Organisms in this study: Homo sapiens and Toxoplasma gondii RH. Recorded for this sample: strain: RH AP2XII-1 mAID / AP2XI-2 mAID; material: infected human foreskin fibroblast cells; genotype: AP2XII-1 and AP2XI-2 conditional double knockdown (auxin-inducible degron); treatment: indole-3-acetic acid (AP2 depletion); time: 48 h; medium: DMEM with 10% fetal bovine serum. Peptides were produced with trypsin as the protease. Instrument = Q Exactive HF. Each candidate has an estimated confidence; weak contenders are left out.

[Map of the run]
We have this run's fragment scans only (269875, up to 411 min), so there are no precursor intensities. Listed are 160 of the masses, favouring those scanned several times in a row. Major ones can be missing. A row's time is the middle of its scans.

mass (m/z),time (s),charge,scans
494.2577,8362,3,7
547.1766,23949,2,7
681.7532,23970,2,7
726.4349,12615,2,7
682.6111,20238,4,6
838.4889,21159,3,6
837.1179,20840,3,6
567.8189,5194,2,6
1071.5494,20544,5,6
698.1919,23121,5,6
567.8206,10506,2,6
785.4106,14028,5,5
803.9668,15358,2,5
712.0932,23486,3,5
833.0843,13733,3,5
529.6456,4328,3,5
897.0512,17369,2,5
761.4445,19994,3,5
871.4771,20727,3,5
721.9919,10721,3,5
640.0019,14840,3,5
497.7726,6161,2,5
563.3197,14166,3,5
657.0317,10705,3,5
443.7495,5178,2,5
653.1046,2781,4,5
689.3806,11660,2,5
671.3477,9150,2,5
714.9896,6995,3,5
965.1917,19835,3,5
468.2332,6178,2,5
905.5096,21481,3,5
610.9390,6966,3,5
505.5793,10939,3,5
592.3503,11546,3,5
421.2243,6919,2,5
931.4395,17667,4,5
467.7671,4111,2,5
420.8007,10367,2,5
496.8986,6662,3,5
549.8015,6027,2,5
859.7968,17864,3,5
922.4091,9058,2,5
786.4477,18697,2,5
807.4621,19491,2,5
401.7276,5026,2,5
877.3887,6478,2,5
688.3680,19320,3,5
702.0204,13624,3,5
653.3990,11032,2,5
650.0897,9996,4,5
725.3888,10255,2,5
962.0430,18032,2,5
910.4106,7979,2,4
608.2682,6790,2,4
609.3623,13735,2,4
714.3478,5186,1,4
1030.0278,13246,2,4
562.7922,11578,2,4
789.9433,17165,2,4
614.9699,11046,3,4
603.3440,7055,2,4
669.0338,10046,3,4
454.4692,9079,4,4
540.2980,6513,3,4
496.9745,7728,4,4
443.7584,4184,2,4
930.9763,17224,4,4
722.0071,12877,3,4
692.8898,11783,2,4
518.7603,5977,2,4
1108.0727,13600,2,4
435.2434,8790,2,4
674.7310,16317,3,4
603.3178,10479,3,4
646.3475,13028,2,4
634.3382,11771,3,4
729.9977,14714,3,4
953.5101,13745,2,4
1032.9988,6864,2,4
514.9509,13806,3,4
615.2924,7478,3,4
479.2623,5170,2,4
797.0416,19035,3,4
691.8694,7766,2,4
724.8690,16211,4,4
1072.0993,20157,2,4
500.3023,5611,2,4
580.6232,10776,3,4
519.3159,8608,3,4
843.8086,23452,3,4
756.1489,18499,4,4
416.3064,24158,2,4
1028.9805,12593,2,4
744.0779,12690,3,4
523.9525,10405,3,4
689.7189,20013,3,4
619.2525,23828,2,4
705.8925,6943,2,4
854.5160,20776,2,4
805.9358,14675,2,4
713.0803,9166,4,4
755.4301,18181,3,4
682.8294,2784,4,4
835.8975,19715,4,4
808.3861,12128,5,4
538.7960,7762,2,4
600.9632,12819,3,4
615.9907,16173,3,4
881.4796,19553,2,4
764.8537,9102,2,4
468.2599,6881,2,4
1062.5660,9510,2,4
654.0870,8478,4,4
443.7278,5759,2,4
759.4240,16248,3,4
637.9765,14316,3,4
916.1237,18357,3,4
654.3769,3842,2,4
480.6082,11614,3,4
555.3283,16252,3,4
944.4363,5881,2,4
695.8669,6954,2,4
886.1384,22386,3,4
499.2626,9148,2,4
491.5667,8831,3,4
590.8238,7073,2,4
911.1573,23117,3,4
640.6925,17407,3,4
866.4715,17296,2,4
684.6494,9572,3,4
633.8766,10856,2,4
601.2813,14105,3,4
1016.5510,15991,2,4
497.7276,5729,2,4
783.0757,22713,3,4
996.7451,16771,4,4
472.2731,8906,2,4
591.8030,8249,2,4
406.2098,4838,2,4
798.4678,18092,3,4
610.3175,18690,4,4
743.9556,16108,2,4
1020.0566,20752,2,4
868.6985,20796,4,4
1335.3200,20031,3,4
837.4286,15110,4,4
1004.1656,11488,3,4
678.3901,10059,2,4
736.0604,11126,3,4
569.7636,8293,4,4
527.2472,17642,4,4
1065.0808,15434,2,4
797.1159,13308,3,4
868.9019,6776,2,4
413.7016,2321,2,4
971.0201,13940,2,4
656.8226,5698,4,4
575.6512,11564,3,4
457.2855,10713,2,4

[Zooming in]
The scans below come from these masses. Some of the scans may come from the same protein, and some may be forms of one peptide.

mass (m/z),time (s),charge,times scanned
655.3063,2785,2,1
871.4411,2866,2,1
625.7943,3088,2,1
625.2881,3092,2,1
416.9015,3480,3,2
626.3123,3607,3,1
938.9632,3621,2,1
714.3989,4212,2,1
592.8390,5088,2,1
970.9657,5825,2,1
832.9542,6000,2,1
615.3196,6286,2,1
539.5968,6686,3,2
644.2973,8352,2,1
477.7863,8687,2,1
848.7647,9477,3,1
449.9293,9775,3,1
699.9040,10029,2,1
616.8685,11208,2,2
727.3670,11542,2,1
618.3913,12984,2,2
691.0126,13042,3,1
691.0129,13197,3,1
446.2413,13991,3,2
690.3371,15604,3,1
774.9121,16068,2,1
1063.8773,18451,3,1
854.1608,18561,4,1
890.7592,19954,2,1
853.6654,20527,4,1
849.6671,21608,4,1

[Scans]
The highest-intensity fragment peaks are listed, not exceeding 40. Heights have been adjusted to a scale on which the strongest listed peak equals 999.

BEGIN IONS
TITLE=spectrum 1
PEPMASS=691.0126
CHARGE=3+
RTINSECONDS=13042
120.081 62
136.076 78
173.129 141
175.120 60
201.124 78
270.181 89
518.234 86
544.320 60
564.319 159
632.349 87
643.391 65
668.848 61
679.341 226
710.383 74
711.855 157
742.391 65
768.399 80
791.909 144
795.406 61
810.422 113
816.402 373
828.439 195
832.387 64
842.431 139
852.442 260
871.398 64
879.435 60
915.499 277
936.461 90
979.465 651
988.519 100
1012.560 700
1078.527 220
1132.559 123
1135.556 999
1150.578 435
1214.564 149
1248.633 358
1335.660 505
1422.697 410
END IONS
Top candidate: TVTSM[+15.9949]LSSLGVYHDLFER
Assignment confidence: 99%
Peak assignments: y1 = 175.12, y4 = 564.32, y5 = 679.34, y6 = 816.40, y7 = 979.47, y8 = 1078.53, y9 = 1135.56, y10 = 1248.63, y11 = 1335.66, y12 = 1422.70, y12²⁺ = 711.86, y13²⁺ = 768.40, b2 = 201.12, b9 = 936.46, b5-H2O = 518.23, a2 = 173.13, int. LGV = 270.18, imm F = 120.08, imm Y = 136.08

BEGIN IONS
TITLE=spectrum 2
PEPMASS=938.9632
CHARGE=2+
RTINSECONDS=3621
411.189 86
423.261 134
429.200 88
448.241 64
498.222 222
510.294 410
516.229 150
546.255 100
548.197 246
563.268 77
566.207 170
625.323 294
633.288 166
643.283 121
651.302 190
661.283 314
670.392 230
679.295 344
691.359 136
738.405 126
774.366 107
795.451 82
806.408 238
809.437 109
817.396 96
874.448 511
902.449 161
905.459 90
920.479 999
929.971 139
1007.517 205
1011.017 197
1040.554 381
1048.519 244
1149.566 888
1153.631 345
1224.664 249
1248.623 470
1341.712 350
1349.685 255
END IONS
Top candidate: IDANNTVTELDKDTAEK
Assignment confidence: 90%
Peak assignments: y4 = 448.24, y5 = 563.27, y6 = 691.36, y9 = 1048.52, y10 = 1149.57, y11 = 1248.62, y12 = 1349.69, y8-NH3 = 902.45

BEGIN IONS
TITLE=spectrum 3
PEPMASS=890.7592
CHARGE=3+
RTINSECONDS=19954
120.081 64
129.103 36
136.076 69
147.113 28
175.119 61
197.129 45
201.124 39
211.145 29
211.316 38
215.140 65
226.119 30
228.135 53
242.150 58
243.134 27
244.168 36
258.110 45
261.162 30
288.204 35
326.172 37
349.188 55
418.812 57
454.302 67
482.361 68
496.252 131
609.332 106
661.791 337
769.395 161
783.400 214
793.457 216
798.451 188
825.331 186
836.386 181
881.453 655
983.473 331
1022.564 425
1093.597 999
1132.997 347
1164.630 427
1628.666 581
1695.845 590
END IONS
Top candidate: not identified
Part of the spectrum fits: M[+15.9949]HPWAADPETIGALAATQLAIFSSR, 3+, precursor 890.79. Ions: y1 = 175.12, y4 = 496.25, y5 = 609.33, y7 = 793.46, b7 = 825.33, y9 = 1022.56, y10 = 1093.60, y11 = 1164.63

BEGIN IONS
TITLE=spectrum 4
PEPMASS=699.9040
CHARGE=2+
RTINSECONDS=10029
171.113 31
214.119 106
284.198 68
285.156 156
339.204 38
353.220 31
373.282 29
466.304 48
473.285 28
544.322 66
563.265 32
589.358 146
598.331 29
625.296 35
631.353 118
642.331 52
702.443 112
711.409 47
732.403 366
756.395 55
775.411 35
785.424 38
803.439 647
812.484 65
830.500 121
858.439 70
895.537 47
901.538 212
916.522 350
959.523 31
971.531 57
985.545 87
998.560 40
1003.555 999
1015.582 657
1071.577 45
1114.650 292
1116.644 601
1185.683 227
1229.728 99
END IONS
Top candidate: VNAVNAQISELLK
Assignment confidence: 99%
Peak assignments: y3 = 373.28, y5 = 589.36, y6 = 702.44, y7 = 830.50, y8 = 901.54, y9 = 1015.58, y10 = 1114.65, y11 = 1185.68, b2 = 214.12, b3 = 285.16, y7-H2O = 812.48, y9-NH3 = 998.56
Further peaks fit a co-eluting peptide: AVILSLATSAAIGGR, 2+, precursor 700.42. Ions: b2 = 171.11, b3 = 284.20, y5 = 473.29, y6 = 544.32, y7 = 631.35, y8 = 732.40, y9 = 803.44, y10 = 916.52, y11 = 1003.56, y12 = 1116.64, y13 = 1229.73

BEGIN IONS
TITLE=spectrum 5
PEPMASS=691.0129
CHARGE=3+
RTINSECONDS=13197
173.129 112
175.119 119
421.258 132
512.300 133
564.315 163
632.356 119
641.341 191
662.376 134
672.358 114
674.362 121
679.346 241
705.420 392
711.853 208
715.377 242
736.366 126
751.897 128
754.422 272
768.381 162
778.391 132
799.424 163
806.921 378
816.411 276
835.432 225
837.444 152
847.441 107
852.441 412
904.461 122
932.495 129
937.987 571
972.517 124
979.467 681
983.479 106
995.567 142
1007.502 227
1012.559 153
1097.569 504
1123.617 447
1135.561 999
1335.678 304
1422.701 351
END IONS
Same precursor as scan 1, but 3 min later. The peaks in common include scan 1's y4, y5, y6, y7, y9, y11, y12 and y12²⁺.
Top candidate: TVTSM[+15.9949]LSSLGVYHDLFER
Assignment confidence: 99%
Peak assignments: y1 = 175.12, y4 = 564.32, y5 = 679.35, y6 = 816.41, y7 = 979.47, y9 = 1135.56, y11 = 1335.68, y12 = 1422.70, y12²⁺ = 711.85, b7 = 736.37, b7-CH4SO = 672.36, a2 = 173.13

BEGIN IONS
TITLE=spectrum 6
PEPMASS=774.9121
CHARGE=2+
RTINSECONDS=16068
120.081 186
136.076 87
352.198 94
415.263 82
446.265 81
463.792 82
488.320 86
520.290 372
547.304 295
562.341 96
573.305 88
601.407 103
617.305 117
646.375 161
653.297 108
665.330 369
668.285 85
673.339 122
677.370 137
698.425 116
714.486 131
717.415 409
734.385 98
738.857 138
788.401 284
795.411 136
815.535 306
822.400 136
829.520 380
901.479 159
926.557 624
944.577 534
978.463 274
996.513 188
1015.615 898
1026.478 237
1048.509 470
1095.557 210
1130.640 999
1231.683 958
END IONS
Top candidate: TSETDAETLLSLLR
Assignment confidence: 99%
Peak assignments: y4 = 488.32, y5 = 601.41, y6 = 714.49, y7 = 815.54, y8 = 944.58, y9 = 1015.62, y10 = 1130.64, y11 = 1231.68, y8-H2O²⁺ = 463.79

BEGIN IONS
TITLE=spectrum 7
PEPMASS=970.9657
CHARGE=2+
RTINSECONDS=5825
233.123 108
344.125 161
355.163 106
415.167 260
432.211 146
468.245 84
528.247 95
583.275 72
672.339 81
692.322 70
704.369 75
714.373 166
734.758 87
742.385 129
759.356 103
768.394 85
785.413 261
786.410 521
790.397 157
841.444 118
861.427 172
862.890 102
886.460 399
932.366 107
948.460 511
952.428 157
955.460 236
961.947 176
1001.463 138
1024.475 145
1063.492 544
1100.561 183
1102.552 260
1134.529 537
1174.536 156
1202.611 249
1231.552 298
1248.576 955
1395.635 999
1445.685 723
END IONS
Top candidate: QTMALFNADSASQEEVAK selected as M+1
Assignment confidence: 80%
Could also be: Q[+0.9840]TMALFNADSASQEEVAK, 10%
Peak assignments (first sequence): y7 = 790.40, y8 = 861.43, y9 = 948.46, y10 = 1063.49, y11 = 1134.53, y12 = 1248.58, y13 = 1395.64, y12-NH3 = 1231.55, b3-NH3 = 344.13, b4-NH3 = 415.17, b5-NH3 = 528.25, p-NH3²⁺ = 961.95

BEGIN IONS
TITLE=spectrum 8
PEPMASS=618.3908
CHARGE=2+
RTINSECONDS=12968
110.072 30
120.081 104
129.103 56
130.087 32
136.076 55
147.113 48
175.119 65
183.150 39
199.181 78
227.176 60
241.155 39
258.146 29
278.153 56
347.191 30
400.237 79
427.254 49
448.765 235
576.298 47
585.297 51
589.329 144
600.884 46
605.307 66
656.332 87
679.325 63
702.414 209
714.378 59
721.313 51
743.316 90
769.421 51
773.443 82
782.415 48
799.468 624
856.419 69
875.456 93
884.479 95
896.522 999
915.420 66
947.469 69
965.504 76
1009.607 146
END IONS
Top candidate: LILPPIAETLR
Assignment confidence: 99%
Peak assignments: y1 = 175.12, y5 = 589.33, y6 = 702.41, y7 = 799.47, y7²⁺ = 400.24, y8 = 896.52, y8²⁺ = 448.77, y9 = 1009.61, b2 = 227.18, a2 = 199.18

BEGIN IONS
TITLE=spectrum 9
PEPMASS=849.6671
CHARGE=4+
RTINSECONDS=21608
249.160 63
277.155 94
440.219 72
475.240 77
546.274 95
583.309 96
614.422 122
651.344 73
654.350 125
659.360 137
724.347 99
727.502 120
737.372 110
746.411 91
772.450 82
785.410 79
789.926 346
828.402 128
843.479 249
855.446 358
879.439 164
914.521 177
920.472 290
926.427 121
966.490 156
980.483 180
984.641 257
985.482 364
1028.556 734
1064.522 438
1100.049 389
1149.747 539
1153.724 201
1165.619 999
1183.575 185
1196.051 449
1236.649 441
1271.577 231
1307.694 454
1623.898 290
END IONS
Top candidate: LYYLNGIEC[+57.0215]AASAMEMSAIAAHNAALLAYHR
Assignment confidence: 99%
Peak assignments: y3 = 475.24, y4 = 546.27, y5 = 659.36, y6 = 772.45, y7 = 843.48, y8 = 914.52, y9 = 1028.56, y10 = 1165.62, y10²⁺ = 583.31, y11 = 1236.65, y12 = 1307.69, y12²⁺ = 654.35, y14²⁺ = 746.41, y15²⁺ = 789.93, y16²⁺ = 855.45, y18²⁺ = 985.48, y20²⁺ = 1064.52, y21²⁺ = 1100.05, b2 = 277.16, b3 = 440.22, b8 = 966.49, y24-NH3²⁺ = 1271.58, a2 = 249.16

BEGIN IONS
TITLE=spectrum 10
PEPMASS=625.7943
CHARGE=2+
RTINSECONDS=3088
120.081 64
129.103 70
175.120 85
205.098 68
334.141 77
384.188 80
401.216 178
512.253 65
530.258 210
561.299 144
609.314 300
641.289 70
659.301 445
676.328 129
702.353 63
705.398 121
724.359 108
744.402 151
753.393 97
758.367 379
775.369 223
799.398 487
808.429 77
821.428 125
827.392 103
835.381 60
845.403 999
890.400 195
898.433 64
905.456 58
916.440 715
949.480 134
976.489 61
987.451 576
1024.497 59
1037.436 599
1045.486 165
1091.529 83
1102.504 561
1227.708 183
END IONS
Top candidate: FGEASVEEPER selected as M+1
Assignment confidence: 99%
Peak assignments: y1 = 175.12, y3 = 401.22, y4 = 530.26, y5 = 659.30, y6 = 758.37, y7 = 845.40, y8 = 916.44, y9 = 1045.49, y10 = 1102.50, b2 = 205.10, b3 = 334.14, y3-NH3 = 384.19, y4-H2O = 512.25, y5-H2O = 641.29, y7-H2O = 827.39, y8-H2O = 898.43, imm F = 120.08

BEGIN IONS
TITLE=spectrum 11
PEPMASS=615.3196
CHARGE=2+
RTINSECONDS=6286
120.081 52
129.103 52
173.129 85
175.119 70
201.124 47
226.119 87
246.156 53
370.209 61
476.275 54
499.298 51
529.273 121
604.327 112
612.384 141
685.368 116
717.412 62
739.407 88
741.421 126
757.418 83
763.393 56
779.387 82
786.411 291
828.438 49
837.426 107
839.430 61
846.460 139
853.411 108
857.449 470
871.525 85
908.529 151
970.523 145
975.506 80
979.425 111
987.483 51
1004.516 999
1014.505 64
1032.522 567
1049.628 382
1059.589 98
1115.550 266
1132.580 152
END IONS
Top candidate: PQFATGENLPR
Assignment confidence: 99%
Peak assignments: y1 = 175.12, y4 = 499.30, y6 = 685.37, y7 = 786.41, y8 = 857.45, y9 = 1004.52, y10 = 1132.58, b2 = 226.12, y8-H2O = 839.43, y9-NH3 = 987.48, y10-NH3 = 1115.55, imm F = 120.08

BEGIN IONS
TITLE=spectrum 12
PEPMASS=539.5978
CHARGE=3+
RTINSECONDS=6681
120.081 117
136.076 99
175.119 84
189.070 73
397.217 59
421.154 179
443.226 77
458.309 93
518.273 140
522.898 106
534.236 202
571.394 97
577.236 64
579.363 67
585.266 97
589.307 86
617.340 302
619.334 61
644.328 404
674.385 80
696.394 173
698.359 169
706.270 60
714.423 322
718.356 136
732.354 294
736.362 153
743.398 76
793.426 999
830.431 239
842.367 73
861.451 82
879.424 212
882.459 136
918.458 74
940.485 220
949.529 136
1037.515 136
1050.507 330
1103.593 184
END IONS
Top candidate: HSPLTAEFDAELER selected as M+2
Assignment confidence: 60%
Peak assignments: y1 = 175.12, y6 = 732.35, y7 = 879.42, b7 = 736.36, b5-H2O = 518.27, b6-H2O = 589.31, b7-H2O = 718.36, imm F = 120.08

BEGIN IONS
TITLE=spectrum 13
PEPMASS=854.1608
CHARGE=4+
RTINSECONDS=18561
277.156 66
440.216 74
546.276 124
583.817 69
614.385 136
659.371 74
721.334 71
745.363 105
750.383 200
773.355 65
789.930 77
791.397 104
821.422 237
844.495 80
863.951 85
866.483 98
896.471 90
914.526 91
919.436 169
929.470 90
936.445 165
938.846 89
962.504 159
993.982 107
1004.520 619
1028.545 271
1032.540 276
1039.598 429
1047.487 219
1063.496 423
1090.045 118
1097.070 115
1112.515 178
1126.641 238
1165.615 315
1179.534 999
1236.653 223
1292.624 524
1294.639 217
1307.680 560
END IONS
Top candidate: LYYLN[+0.9840]GIEC[+57.0215]AASAM[+15.9949]EMSAIAAHNAALLAYHR selected as M+1
Assignment confidence: 85%
Peak assignments: y4 = 546.28, y5 = 659.37, y8 = 914.53, y9 = 1028.55, y10 = 1165.62, y11 = 1236.65, y12 = 1307.68, y15²⁺ = 789.93, b2 = 277.16, b3 = 440.22, b7-NH3 = 821.42

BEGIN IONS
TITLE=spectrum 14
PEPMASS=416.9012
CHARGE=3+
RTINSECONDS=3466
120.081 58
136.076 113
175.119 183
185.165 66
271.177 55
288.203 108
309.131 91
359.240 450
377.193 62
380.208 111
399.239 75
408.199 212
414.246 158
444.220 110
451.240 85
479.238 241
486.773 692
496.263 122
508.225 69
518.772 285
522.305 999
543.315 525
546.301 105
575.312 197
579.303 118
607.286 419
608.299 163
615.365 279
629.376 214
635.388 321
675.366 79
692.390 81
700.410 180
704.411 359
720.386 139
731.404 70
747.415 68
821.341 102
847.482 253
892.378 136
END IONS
Top candidate: LFDLRNMALR
Assignment confidence: 90%
Peak assignments: y1 = 175.12, y2 = 288.20, y3 = 359.24, b6²⁺ = 380.21, y2-NH3 = 271.18, imm F = 120.08
Further peaks fit a co-eluting peptide: GIVEFASKPAAR, 3+, precursor 415.90. Ions: y4 = 414.25, y6 = 629.38, y7 = 700.41, y8 = 847.48

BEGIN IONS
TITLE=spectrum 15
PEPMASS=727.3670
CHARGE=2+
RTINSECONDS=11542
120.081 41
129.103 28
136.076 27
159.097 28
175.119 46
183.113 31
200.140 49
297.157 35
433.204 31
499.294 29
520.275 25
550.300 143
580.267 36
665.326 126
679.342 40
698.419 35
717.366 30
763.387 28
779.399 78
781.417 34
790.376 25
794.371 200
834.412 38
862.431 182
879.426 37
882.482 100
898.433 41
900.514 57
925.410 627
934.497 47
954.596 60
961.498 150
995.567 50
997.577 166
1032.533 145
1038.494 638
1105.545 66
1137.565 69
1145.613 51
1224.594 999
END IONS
Top candidate: QVSVLMEDVFER selected as M+2
Assignment confidence: 99%
Peak assignments: y1 = 175.12, y4 = 550.30, y5 = 665.33, y6 = 794.37, y7 = 925.41, y8 = 1038.49, y9 = 1137.57, y10 = 1224.59, b3-H2O = 297.16, a2 = 200.14, p-H2O²⁺ = 717.37, imm F = 120.08

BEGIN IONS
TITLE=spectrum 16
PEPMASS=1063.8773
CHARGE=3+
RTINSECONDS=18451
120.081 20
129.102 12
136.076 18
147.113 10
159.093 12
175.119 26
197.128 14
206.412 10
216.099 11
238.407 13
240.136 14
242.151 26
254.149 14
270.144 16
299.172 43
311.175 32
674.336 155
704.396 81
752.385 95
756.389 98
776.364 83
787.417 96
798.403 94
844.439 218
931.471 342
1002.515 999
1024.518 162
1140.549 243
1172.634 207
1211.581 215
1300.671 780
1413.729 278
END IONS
Top candidate: LKQEEQGLTEEVATGYLGQLASGIWNAQR
Assignment confidence: 90%
Peak assignments: y1 = 175.12, y5 = 674.34, y6 = 787.42, y7 = 844.44, y8 = 931.47, y9 = 1002.52, y12 = 1300.67, b6 = 756.39, b15-H2O²⁺ = 798.40, int. ASG = 216.10, int. QL = 242.15, int. QGL = 299.17, imm Y = 136.08, imm W = 159.09

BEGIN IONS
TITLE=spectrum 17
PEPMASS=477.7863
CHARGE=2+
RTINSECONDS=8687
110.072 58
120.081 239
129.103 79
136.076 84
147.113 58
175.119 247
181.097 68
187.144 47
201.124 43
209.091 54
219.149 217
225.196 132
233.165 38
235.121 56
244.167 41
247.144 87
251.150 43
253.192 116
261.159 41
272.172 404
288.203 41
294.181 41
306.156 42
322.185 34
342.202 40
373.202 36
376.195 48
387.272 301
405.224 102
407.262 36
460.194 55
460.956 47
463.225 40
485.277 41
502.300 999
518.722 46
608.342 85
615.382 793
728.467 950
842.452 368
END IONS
Top candidate: EPLLDLVR
Assignment confidence: 95%
Peak assignments: y1 = 175.12, y3 = 387.27, y4 = 502.30, y5 = 615.38, y6 = 728.47, y4-NH3 = 485.28, b2-H2O = 209.09, int. LLD = 342.20

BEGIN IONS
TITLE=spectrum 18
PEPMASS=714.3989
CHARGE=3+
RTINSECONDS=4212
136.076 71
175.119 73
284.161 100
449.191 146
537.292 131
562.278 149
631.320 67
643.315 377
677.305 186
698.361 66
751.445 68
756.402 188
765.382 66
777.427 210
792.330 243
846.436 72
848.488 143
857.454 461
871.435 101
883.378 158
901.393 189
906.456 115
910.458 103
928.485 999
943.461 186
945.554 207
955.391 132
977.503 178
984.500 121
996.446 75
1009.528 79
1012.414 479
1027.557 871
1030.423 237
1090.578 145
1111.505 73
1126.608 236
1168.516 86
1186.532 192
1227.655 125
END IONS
Top candidate: LGRDSGKVTTVVATLGQGPER
Assignment confidence: 90%
Peak assignments: y1 = 175.12, y6 = 643.32, y7 = 756.40, y8 = 857.45, y9 = 928.49, y10 = 1027.56, y11 = 1126.61, y12 = 1227.66
Further peaks fit a co-eluting peptide: EEEERLDEVGYDDIGGC[+57.0215]R, 3+, precursor 714.31. Ions: y4 = 449.19, y5 = 562.28, y6 = 677.31, y7 = 792.33, b7 = 901.39, y8 = 955.39, y9 = 1012.41

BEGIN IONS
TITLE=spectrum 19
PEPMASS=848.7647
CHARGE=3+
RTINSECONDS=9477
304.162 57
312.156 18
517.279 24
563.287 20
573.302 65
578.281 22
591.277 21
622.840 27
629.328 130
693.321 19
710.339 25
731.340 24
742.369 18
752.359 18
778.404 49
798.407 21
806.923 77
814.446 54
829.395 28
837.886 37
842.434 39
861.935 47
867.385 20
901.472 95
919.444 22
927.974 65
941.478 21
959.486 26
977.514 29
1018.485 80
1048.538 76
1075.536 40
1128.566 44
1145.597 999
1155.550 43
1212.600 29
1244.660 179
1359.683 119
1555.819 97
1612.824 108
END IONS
Top candidate: AEFSGVVNQGPVDVPFSGKPLDER
Assignment confidence: 99%
Peak assignments: y2 = 304.16, y5 = 629.33, y7 = 814.45, y8 = 901.47, y9 = 1048.54, y10 = 1145.60, y10²⁺ = 573.30, y11 = 1244.66, y11²⁺ = 622.84, y12 = 1359.68, y14 = 1555.82, y14²⁺ = 778.40, y15 = 1612.82, y15²⁺ = 806.92, y17²⁺ = 927.97, y18²⁺ = 977.51, b6 = 591.28, y10-NH3 = 1128.57, y15-NH3²⁺ = 798.41, y16-H2O²⁺ = 861.94, y17-NH3²⁺ = 919.44, a6 = 563.29, int. PVD = 312.16, int. PFSGK = 517.28

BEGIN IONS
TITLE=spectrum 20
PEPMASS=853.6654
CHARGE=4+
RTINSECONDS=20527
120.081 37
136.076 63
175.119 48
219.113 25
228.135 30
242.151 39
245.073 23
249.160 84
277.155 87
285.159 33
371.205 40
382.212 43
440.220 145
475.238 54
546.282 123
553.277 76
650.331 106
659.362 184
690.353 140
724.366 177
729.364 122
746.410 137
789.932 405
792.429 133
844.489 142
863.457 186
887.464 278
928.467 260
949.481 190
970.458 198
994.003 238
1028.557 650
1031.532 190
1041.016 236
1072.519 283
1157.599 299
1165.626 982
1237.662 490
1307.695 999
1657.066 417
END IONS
Relative to scan 9, the neutral mass is about 15.99 Da heavier. Recurring here: scan 9's y3, y4, y5, y9, y10, y12, y14²⁺ and y15²⁺. Moved by the same mass, divided by the ion's charge: scan 9's y16²⁺ to 863.46, y20²⁺ to 1072.52.
Top candidate: LYYLNGIEC[+57.0215]AASAMEM[+15.9949]SAIAAHNAALLAYHR
Assignment confidence: 60%
Could also be: LYYLNGIEC[+57.0215]AASAM[+15.9949]EMSAIAAHNAALLAYHR, 30%
Peak assignments (first sequence): y1 = 175.12, y3 = 475.24, y4 = 546.28, y5 = 659.36, y9 = 1028.56, y10 = 1165.63, y12 = 1307.70, y14²⁺ = 746.41, y15²⁺ = 789.93, y16²⁺ = 863.46, y20²⁺ = 1072.52, b2 = 277.16, b3 = 440.22, b6 = 724.37, b5-NH3 = 650.33, b8-NH3 = 949.48, a2 = 249.16, int. LN = 228.14, imm Y = 136.08

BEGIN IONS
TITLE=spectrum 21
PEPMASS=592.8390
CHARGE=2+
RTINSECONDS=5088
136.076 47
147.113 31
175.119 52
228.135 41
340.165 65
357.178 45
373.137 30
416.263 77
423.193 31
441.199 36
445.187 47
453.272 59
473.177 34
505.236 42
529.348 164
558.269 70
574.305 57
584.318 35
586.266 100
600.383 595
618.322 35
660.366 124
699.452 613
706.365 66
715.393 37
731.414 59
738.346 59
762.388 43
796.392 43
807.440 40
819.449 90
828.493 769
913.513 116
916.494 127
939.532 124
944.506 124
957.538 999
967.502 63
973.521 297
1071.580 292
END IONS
Top candidate: LNEEVALLQR
Assignment confidence: 99%
Peak assignments: y1 = 175.12, y3 = 416.26, y4 = 529.35, y5 = 600.38, y6 = 699.45, y7 = 828.49, y8 = 957.54, y9 = 1071.58, b2 = 228.14, b3 = 357.18, y8-H2O = 939.53, p-NH3²⁺ = 584.32, int. NEE = 373.14

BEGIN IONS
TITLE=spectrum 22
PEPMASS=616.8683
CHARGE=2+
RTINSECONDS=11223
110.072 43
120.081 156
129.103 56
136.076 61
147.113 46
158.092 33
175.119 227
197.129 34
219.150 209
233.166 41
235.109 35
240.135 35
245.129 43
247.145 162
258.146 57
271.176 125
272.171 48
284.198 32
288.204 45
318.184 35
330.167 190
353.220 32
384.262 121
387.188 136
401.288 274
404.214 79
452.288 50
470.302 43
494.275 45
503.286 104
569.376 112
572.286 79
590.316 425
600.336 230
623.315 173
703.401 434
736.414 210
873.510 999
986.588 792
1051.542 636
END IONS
Top candidate: VFLGLLSVQEK
Assignment confidence: 99%
Peak assignments: y1 = 147.11, y3 = 404.21, y4 = 503.29, y5 = 590.32, y6 = 703.40, y8 = 873.51, y9 = 986.59, b2 = 247.15, y1-H2O = 129.10, y2-H2O = 258.15, y3-NH3 = 387.19, a2 = 219.15, int. LGL = 284.20, int. FLG = 318.18, imm F = 120.08

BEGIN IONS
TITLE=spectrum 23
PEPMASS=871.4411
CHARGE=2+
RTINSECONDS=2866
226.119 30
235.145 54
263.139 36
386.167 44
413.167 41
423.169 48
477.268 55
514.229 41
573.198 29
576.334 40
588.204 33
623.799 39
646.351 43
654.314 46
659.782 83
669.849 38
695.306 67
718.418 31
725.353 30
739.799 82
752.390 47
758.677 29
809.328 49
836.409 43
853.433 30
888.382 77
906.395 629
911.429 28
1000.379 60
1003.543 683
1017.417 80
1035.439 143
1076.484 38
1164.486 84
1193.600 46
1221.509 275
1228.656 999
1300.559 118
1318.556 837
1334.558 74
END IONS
Top candidate: GEAQQPQPSTAAVTTAGK
Assignment confidence: 90%
Peak assignments: y5 = 477.27, y6 = 576.33, y8 = 718.42, y11 = 1003.54, y13 = 1228.66, b4 = 386.17, b5 = 514.23, y14-H2O²⁺ = 669.85, b9-NH3 = 906.40, int. QP = 226.12
Further peaks fit a co-eluting peptide: YVC[+57.0215]PGEEPNC[+57.0215]TDATK, 2+, precursor 870.86. Ions: b2 = 263.14, b3 = 423.17, y6 = 695.31, y9 = 1035.44, y10 = 1164.49, y11 = 1221.51, y12 = 1318.56

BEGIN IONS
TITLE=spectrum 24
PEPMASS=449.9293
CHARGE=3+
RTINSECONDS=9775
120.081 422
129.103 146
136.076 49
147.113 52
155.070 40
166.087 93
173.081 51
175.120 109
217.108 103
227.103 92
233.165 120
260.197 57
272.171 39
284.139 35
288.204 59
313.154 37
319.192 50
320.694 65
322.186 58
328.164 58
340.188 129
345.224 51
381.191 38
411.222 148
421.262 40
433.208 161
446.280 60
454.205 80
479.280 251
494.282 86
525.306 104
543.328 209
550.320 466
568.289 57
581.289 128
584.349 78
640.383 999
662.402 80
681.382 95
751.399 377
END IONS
Top candidate: TATLRPYLSAVR
Assignment confidence: 40%
Peak assignments: y1 = 175.12, y3 = 345.22, b5 = 543.33, b5²⁺ = 272.17, b6 = 640.38, b6²⁺ = 320.69, imm Y = 136.08

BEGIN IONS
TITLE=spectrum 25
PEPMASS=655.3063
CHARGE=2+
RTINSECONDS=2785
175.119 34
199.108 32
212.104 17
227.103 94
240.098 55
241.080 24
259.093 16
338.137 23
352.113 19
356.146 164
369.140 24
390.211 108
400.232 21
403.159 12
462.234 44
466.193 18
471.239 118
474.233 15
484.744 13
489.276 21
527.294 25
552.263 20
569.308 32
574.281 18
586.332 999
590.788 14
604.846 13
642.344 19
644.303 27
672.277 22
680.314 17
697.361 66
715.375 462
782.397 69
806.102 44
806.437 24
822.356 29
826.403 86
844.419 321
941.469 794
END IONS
Top candidate: [-17.0265]-QQEPEEPVSQR
Assignment confidence: 99%
Peak assignments: y1 = 175.12, y3 = 390.21, y4 = 489.28, y5 = 586.33, y6 = 715.38, y7 = 844.42, y8 = 941.47, y8²⁺ = 471.24, b2 = 240.10, b3 = 369.14, b4 = 466.19, y5-NH3 = 569.31, y6-H2O = 697.36, y7-H2O = 826.40, y8-H2O²⁺ = 462.23, y10-H2O²⁺ = 590.79, b3-NH3 = 352.11, a2 = 212.10, int. EP-CO = 199.11, int. EP = 227.10, int. EE-H2O = 241.08, int. EE = 259.09, int. EPE-H2O = 338.14, int. EPE = 356.15

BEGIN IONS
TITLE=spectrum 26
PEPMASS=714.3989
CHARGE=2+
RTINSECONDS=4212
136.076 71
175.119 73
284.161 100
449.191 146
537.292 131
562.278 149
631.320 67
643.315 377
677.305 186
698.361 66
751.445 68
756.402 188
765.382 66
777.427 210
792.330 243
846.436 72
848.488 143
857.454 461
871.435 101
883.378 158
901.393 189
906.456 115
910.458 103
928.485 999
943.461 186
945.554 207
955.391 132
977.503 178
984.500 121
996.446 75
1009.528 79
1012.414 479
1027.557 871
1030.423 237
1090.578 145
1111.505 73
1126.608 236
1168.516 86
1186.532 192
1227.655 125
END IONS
Against scan 18, this peptide measures about 713.39 Da lighter. Recurring here: scan 18's y1, y6, y7, y8, y9, y10, y11 and y12.
Top candidate: VTTVVATLGQGPER
Assignment confidence: 99%
Peak assignments: y1 = 175.12, y6 = 643.32, y7 = 756.40, y8 = 857.45, y9 = 928.49, y10 = 1027.56, y11 = 1126.61, y12 = 1227.66, b3-H2O = 284.16
Further peaks fit a co-eluting peptide: EEEERLDEVGYDDIGGC[+57.0215]R, 3+, precursor 714.31. Ions: y4 = 449.19, y5 = 562.28, y6 = 677.31, y7 = 792.33, b7 = 901.39, y8 = 955.39, y9 = 1012.41

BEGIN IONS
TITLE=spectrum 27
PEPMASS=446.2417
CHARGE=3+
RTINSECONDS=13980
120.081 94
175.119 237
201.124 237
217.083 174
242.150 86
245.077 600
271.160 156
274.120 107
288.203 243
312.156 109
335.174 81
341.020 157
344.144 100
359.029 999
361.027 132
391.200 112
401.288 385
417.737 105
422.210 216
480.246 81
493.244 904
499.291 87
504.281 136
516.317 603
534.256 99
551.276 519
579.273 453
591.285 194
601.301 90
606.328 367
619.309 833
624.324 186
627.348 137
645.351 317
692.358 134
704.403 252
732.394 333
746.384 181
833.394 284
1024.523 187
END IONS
Top candidate: IQAIELEDLLR, carrying an aluminium ion in place of three protons (+23.958 Da) at an undetermined site
Assignment confidence: 90%
Peak assignments: y1 = 175.12, y2 = 288.20, y3 = 401.29, y4 = 516.32, y8 = 1024.52, b2 = 242.15, b5 = 579.27, b6 = 692.36, y4-NH3 = 499.29, y5-H2O = 627.35, a5 = 551.28

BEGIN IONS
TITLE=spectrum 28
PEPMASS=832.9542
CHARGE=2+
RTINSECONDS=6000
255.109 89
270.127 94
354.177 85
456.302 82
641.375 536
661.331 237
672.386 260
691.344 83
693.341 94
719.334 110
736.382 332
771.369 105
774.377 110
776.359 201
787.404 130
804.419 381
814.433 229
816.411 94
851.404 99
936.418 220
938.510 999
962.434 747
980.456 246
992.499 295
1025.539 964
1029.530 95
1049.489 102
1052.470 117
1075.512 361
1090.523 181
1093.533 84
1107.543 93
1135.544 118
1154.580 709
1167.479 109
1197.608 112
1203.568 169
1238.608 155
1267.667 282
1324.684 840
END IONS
Top candidate: LAGVGLESPAEPGALGAR
Assignment confidence: 90%
Peak assignments: y7 = 641.38, y10 = 938.51, y11 = 1025.54, y12 = 1154.58, y13 = 1267.67, y14 = 1324.68

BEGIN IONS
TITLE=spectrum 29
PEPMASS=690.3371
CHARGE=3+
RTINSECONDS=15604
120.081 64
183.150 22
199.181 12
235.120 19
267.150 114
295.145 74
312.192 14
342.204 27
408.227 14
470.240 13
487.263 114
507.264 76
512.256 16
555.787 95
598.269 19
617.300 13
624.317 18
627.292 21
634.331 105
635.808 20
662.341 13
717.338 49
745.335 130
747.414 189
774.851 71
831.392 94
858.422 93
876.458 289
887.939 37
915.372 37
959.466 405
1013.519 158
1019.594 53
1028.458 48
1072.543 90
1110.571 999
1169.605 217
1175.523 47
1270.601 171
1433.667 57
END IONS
Top candidate: FFLLDYC[+57.0215]PHELFPNTR
Assignment confidence: 99%
Peak assignments: y4 = 487.26, y5 = 634.33, y6 = 747.41, y7 = 876.46, y8 = 1013.52, y8²⁺ = 507.26, y9 = 1110.57, y9²⁺ = 555.79, y10 = 1270.60, y10²⁺ = 635.81, y11 = 1433.67, y11²⁺ = 717.34, y12²⁺ = 774.85, y13²⁺ = 831.39, y14²⁺ = 887.94, b2 = 295.15, b3 = 408.23, y4-NH3 = 470.24, y5-NH3 = 617.30, y10-NH3²⁺ = 627.29, a2 = 267.15, int. PH = 235.12, int. LLD = 342.20, int. PHELF = 624.32, imm F = 120.08

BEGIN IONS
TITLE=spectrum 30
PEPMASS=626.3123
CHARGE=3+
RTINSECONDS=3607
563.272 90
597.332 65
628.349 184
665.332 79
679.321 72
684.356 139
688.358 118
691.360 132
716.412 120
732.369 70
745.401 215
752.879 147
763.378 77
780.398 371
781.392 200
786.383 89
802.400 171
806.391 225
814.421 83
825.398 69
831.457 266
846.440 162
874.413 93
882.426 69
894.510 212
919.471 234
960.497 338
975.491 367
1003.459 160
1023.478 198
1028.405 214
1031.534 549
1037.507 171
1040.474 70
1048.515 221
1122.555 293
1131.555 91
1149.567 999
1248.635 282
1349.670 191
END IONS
Same neutral mass as scan 2, at another charge and at about the same time. Recurring here: scan 2's y5, y6, y9, y10, y11 and y12.
Top candidate: IDANNTVTELDKDTAEK
Assignment confidence: 99%
Peak assignments: y5 = 563.27, y6 = 691.36, y7 = 806.39, y8 = 919.47, y9 = 1048.52, y10 = 1149.57, y11 = 1248.64, y12 = 1349.67, y13²⁺ = 732.37, y16²⁺ = 882.43, y10-H2O = 1131.56

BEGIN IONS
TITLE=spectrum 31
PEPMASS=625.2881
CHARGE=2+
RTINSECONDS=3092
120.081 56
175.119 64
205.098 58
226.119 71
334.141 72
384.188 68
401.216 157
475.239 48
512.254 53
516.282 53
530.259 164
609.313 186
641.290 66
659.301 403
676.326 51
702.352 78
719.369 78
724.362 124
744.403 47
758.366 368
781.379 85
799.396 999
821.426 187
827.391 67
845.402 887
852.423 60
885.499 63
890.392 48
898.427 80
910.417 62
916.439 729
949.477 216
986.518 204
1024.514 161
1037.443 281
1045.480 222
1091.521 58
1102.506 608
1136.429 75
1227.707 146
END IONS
Top candidate: FGEASVEEPER
Assignment confidence: 99%
Peak assignments: y1 = 175.12, y3 = 401.22, y4 = 530.26, y5 = 659.30, y6 = 758.37, y7 = 845.40, y8 = 916.44, y9 = 1045.48, y10 = 1102.51, b2 = 205.10, b3 = 334.14, y3-NH3 = 384.19, y5-H2O = 641.29, y7-H2O = 827.39, y8-H2O = 898.43, imm F = 120.08

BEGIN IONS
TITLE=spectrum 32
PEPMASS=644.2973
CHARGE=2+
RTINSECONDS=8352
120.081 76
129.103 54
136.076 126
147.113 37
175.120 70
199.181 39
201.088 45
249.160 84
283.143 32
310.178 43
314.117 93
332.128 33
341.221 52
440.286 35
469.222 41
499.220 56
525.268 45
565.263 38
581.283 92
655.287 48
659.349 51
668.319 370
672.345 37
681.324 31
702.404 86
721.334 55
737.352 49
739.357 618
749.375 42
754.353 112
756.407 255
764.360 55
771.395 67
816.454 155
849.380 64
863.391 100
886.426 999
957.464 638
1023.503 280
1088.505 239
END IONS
Top candidate: not identified
Part of the spectrum fits: EAMAFASFQMR, 2+, precursor 644.80. Ions: y1 = 175.12, b2 = 201.09, b3 = 332.13, y4 = 581.28, y5 = 668.32, y6 = 739.36, y7 = 886.43, y8 = 957.46, y9 = 1088.51

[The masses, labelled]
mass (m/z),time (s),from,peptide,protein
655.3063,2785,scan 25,[-17.0265]-QQEPEEPVSQR,GRA2
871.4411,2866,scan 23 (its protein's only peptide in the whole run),GEAQQPQPSTAAVTTAGK,Small acidic protein-like domain-containing protein (A0A7J6JZX5) (rests on one peptide)
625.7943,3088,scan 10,FGEASVEEPER selected as M+1,Putative transmembrane protein (B9QFN2)
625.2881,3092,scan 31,FGEASVEEPER,Putative transmembrane protein (B9QFN2)
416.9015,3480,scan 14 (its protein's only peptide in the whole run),LFDLRNMALR,DNAAF10 (rests on one peptide)
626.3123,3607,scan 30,IDANNTVTELDKDTAEK,"Alternative splicing type 3 and, putative (A0A0F7URN3)"
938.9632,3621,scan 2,IDANNTVTELDKDTAEK,"Alternative splicing type 3 and, putative (A0A0F7URN3)"
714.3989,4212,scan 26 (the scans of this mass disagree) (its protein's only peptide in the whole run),VTTVVATLGQGPER,GSK3A (rests on one peptide)
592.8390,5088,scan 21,LNEEVALLQR,"Alternative splicing type 3 and, putative (A0A0F7URN3)"
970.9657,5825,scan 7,QTMALFNADSASQEEVAK selected as M+1 (uncertain),Cullin family protein (B6K9V6)
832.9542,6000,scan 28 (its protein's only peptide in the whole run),LAGVGLESPAEPGALGAR,Uncharacterized protein (A0A7J6K0A0) (rests on one peptide)
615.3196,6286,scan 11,PQFATGENLPR,API5
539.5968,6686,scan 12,HSPLTAEFDAELER selected as M+2 (uncertain),"Putative transmembrane protein (B9QFN2), if the peptide is right"
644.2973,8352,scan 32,unknown,-
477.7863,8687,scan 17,EPLLDLVR,Cullin family protein (B6K9V6)
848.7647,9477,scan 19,AEFSGVVNQGPVDVPFSGKPLDER,GRA2
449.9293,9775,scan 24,TATLRPYLSAVR (only a guess),"ARPC4, if the peptide is right"
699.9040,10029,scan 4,VNAVNAQISELLK,"Alternative splicing type 3 and, putative (A0A0F7URN3)"
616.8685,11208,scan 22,VFLGLLSVQEK,Putative transmembrane protein (B9QFN2)
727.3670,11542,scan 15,QVSVLMEDVFER selected as M+2,Cullin family protein (B6K9V6)
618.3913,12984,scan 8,LILPPIAETLR,Cullin family protein (B6K9V6)
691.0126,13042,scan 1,TVTSM[+15.9949]LSSLGVYHDLFER,Cullin family protein (B6K9V6)
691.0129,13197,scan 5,TVTSM[+15.9949]LSSLGVYHDLFER,Cullin family protein (B6K9V6)
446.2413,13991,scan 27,"IQAIELEDLLR plus an aluminium ion in place of three protons (+23.958 Da), site not determined",BGN
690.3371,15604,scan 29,FFLLDYC[+57.0215]PHELFPNTR,"Alternative splicing type 3 and, putative (A0A0F7URN3)"
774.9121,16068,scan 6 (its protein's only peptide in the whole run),TSETDAETLLSLLR,SPRY domain-containing protein (B6KRH9) (rests on one peptide)
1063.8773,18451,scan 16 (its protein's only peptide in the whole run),LKQEEQGLTEEVATGYLGQLASGIWNAQR,Putative zinc finger protein (A0A0F7V5X4) (rests on one peptide)
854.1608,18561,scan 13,LYYLN[+0.9840]GIEC[+57.0215]AASAM[+15.9949]EMSAIAAHNAALLAYHR selected as M+1,PCYOX1
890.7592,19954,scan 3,unknown,-
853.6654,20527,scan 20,LYYLNGIEC[+57.0215]AASAMEM[+15.9949]SAIAAHNAALLAYHR (site uncertain),PCYOX1
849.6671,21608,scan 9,LYYLNGIEC[+57.0215]AASAMEMSAIAAHNAALLAYHR,PCYOX1

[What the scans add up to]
- Scans 1, 5, 7, 8, 15 and 17: 5 peptides of Cullin family protein (BN1205_101770, B6K9V6, Toxoplasma gondii). These scans cover residues 44-55, 195-212, 263-270, 495-512 and 536-546 of its 808 residues.
- Scans 2, 4, 21, 29 and 30: 4 peptides of Alternative splicing type 3 and, putative (BN1205_008830, A0A0F7URN3, Toxoplasma gondii). These scans cover residues 63-78, 135-164 and 181-190 of its 583 residues.
- Scans 10, 22 and 31: 2 peptides of Putative transmembrane protein (BN1205_046020, B9QFN2, Toxoplasma gondii). These scans cover residues 146-156 and 285-295 of its 388 residues. Scan 12 may belong here too.
- Scans 18 and 26: 2 peptides of Glycogen synthase kinase-3 alpha (GSK3A, P49840, Homo sapiens). These scans cover residues 93-113 of its 483 residues.
- Scans 19 and 25: 2 peptides of Dense granule protein 2 (GRA2, P13404, Toxoplasma gondii). These scans cover residues 24-47 and 64-74 of its 185 residues.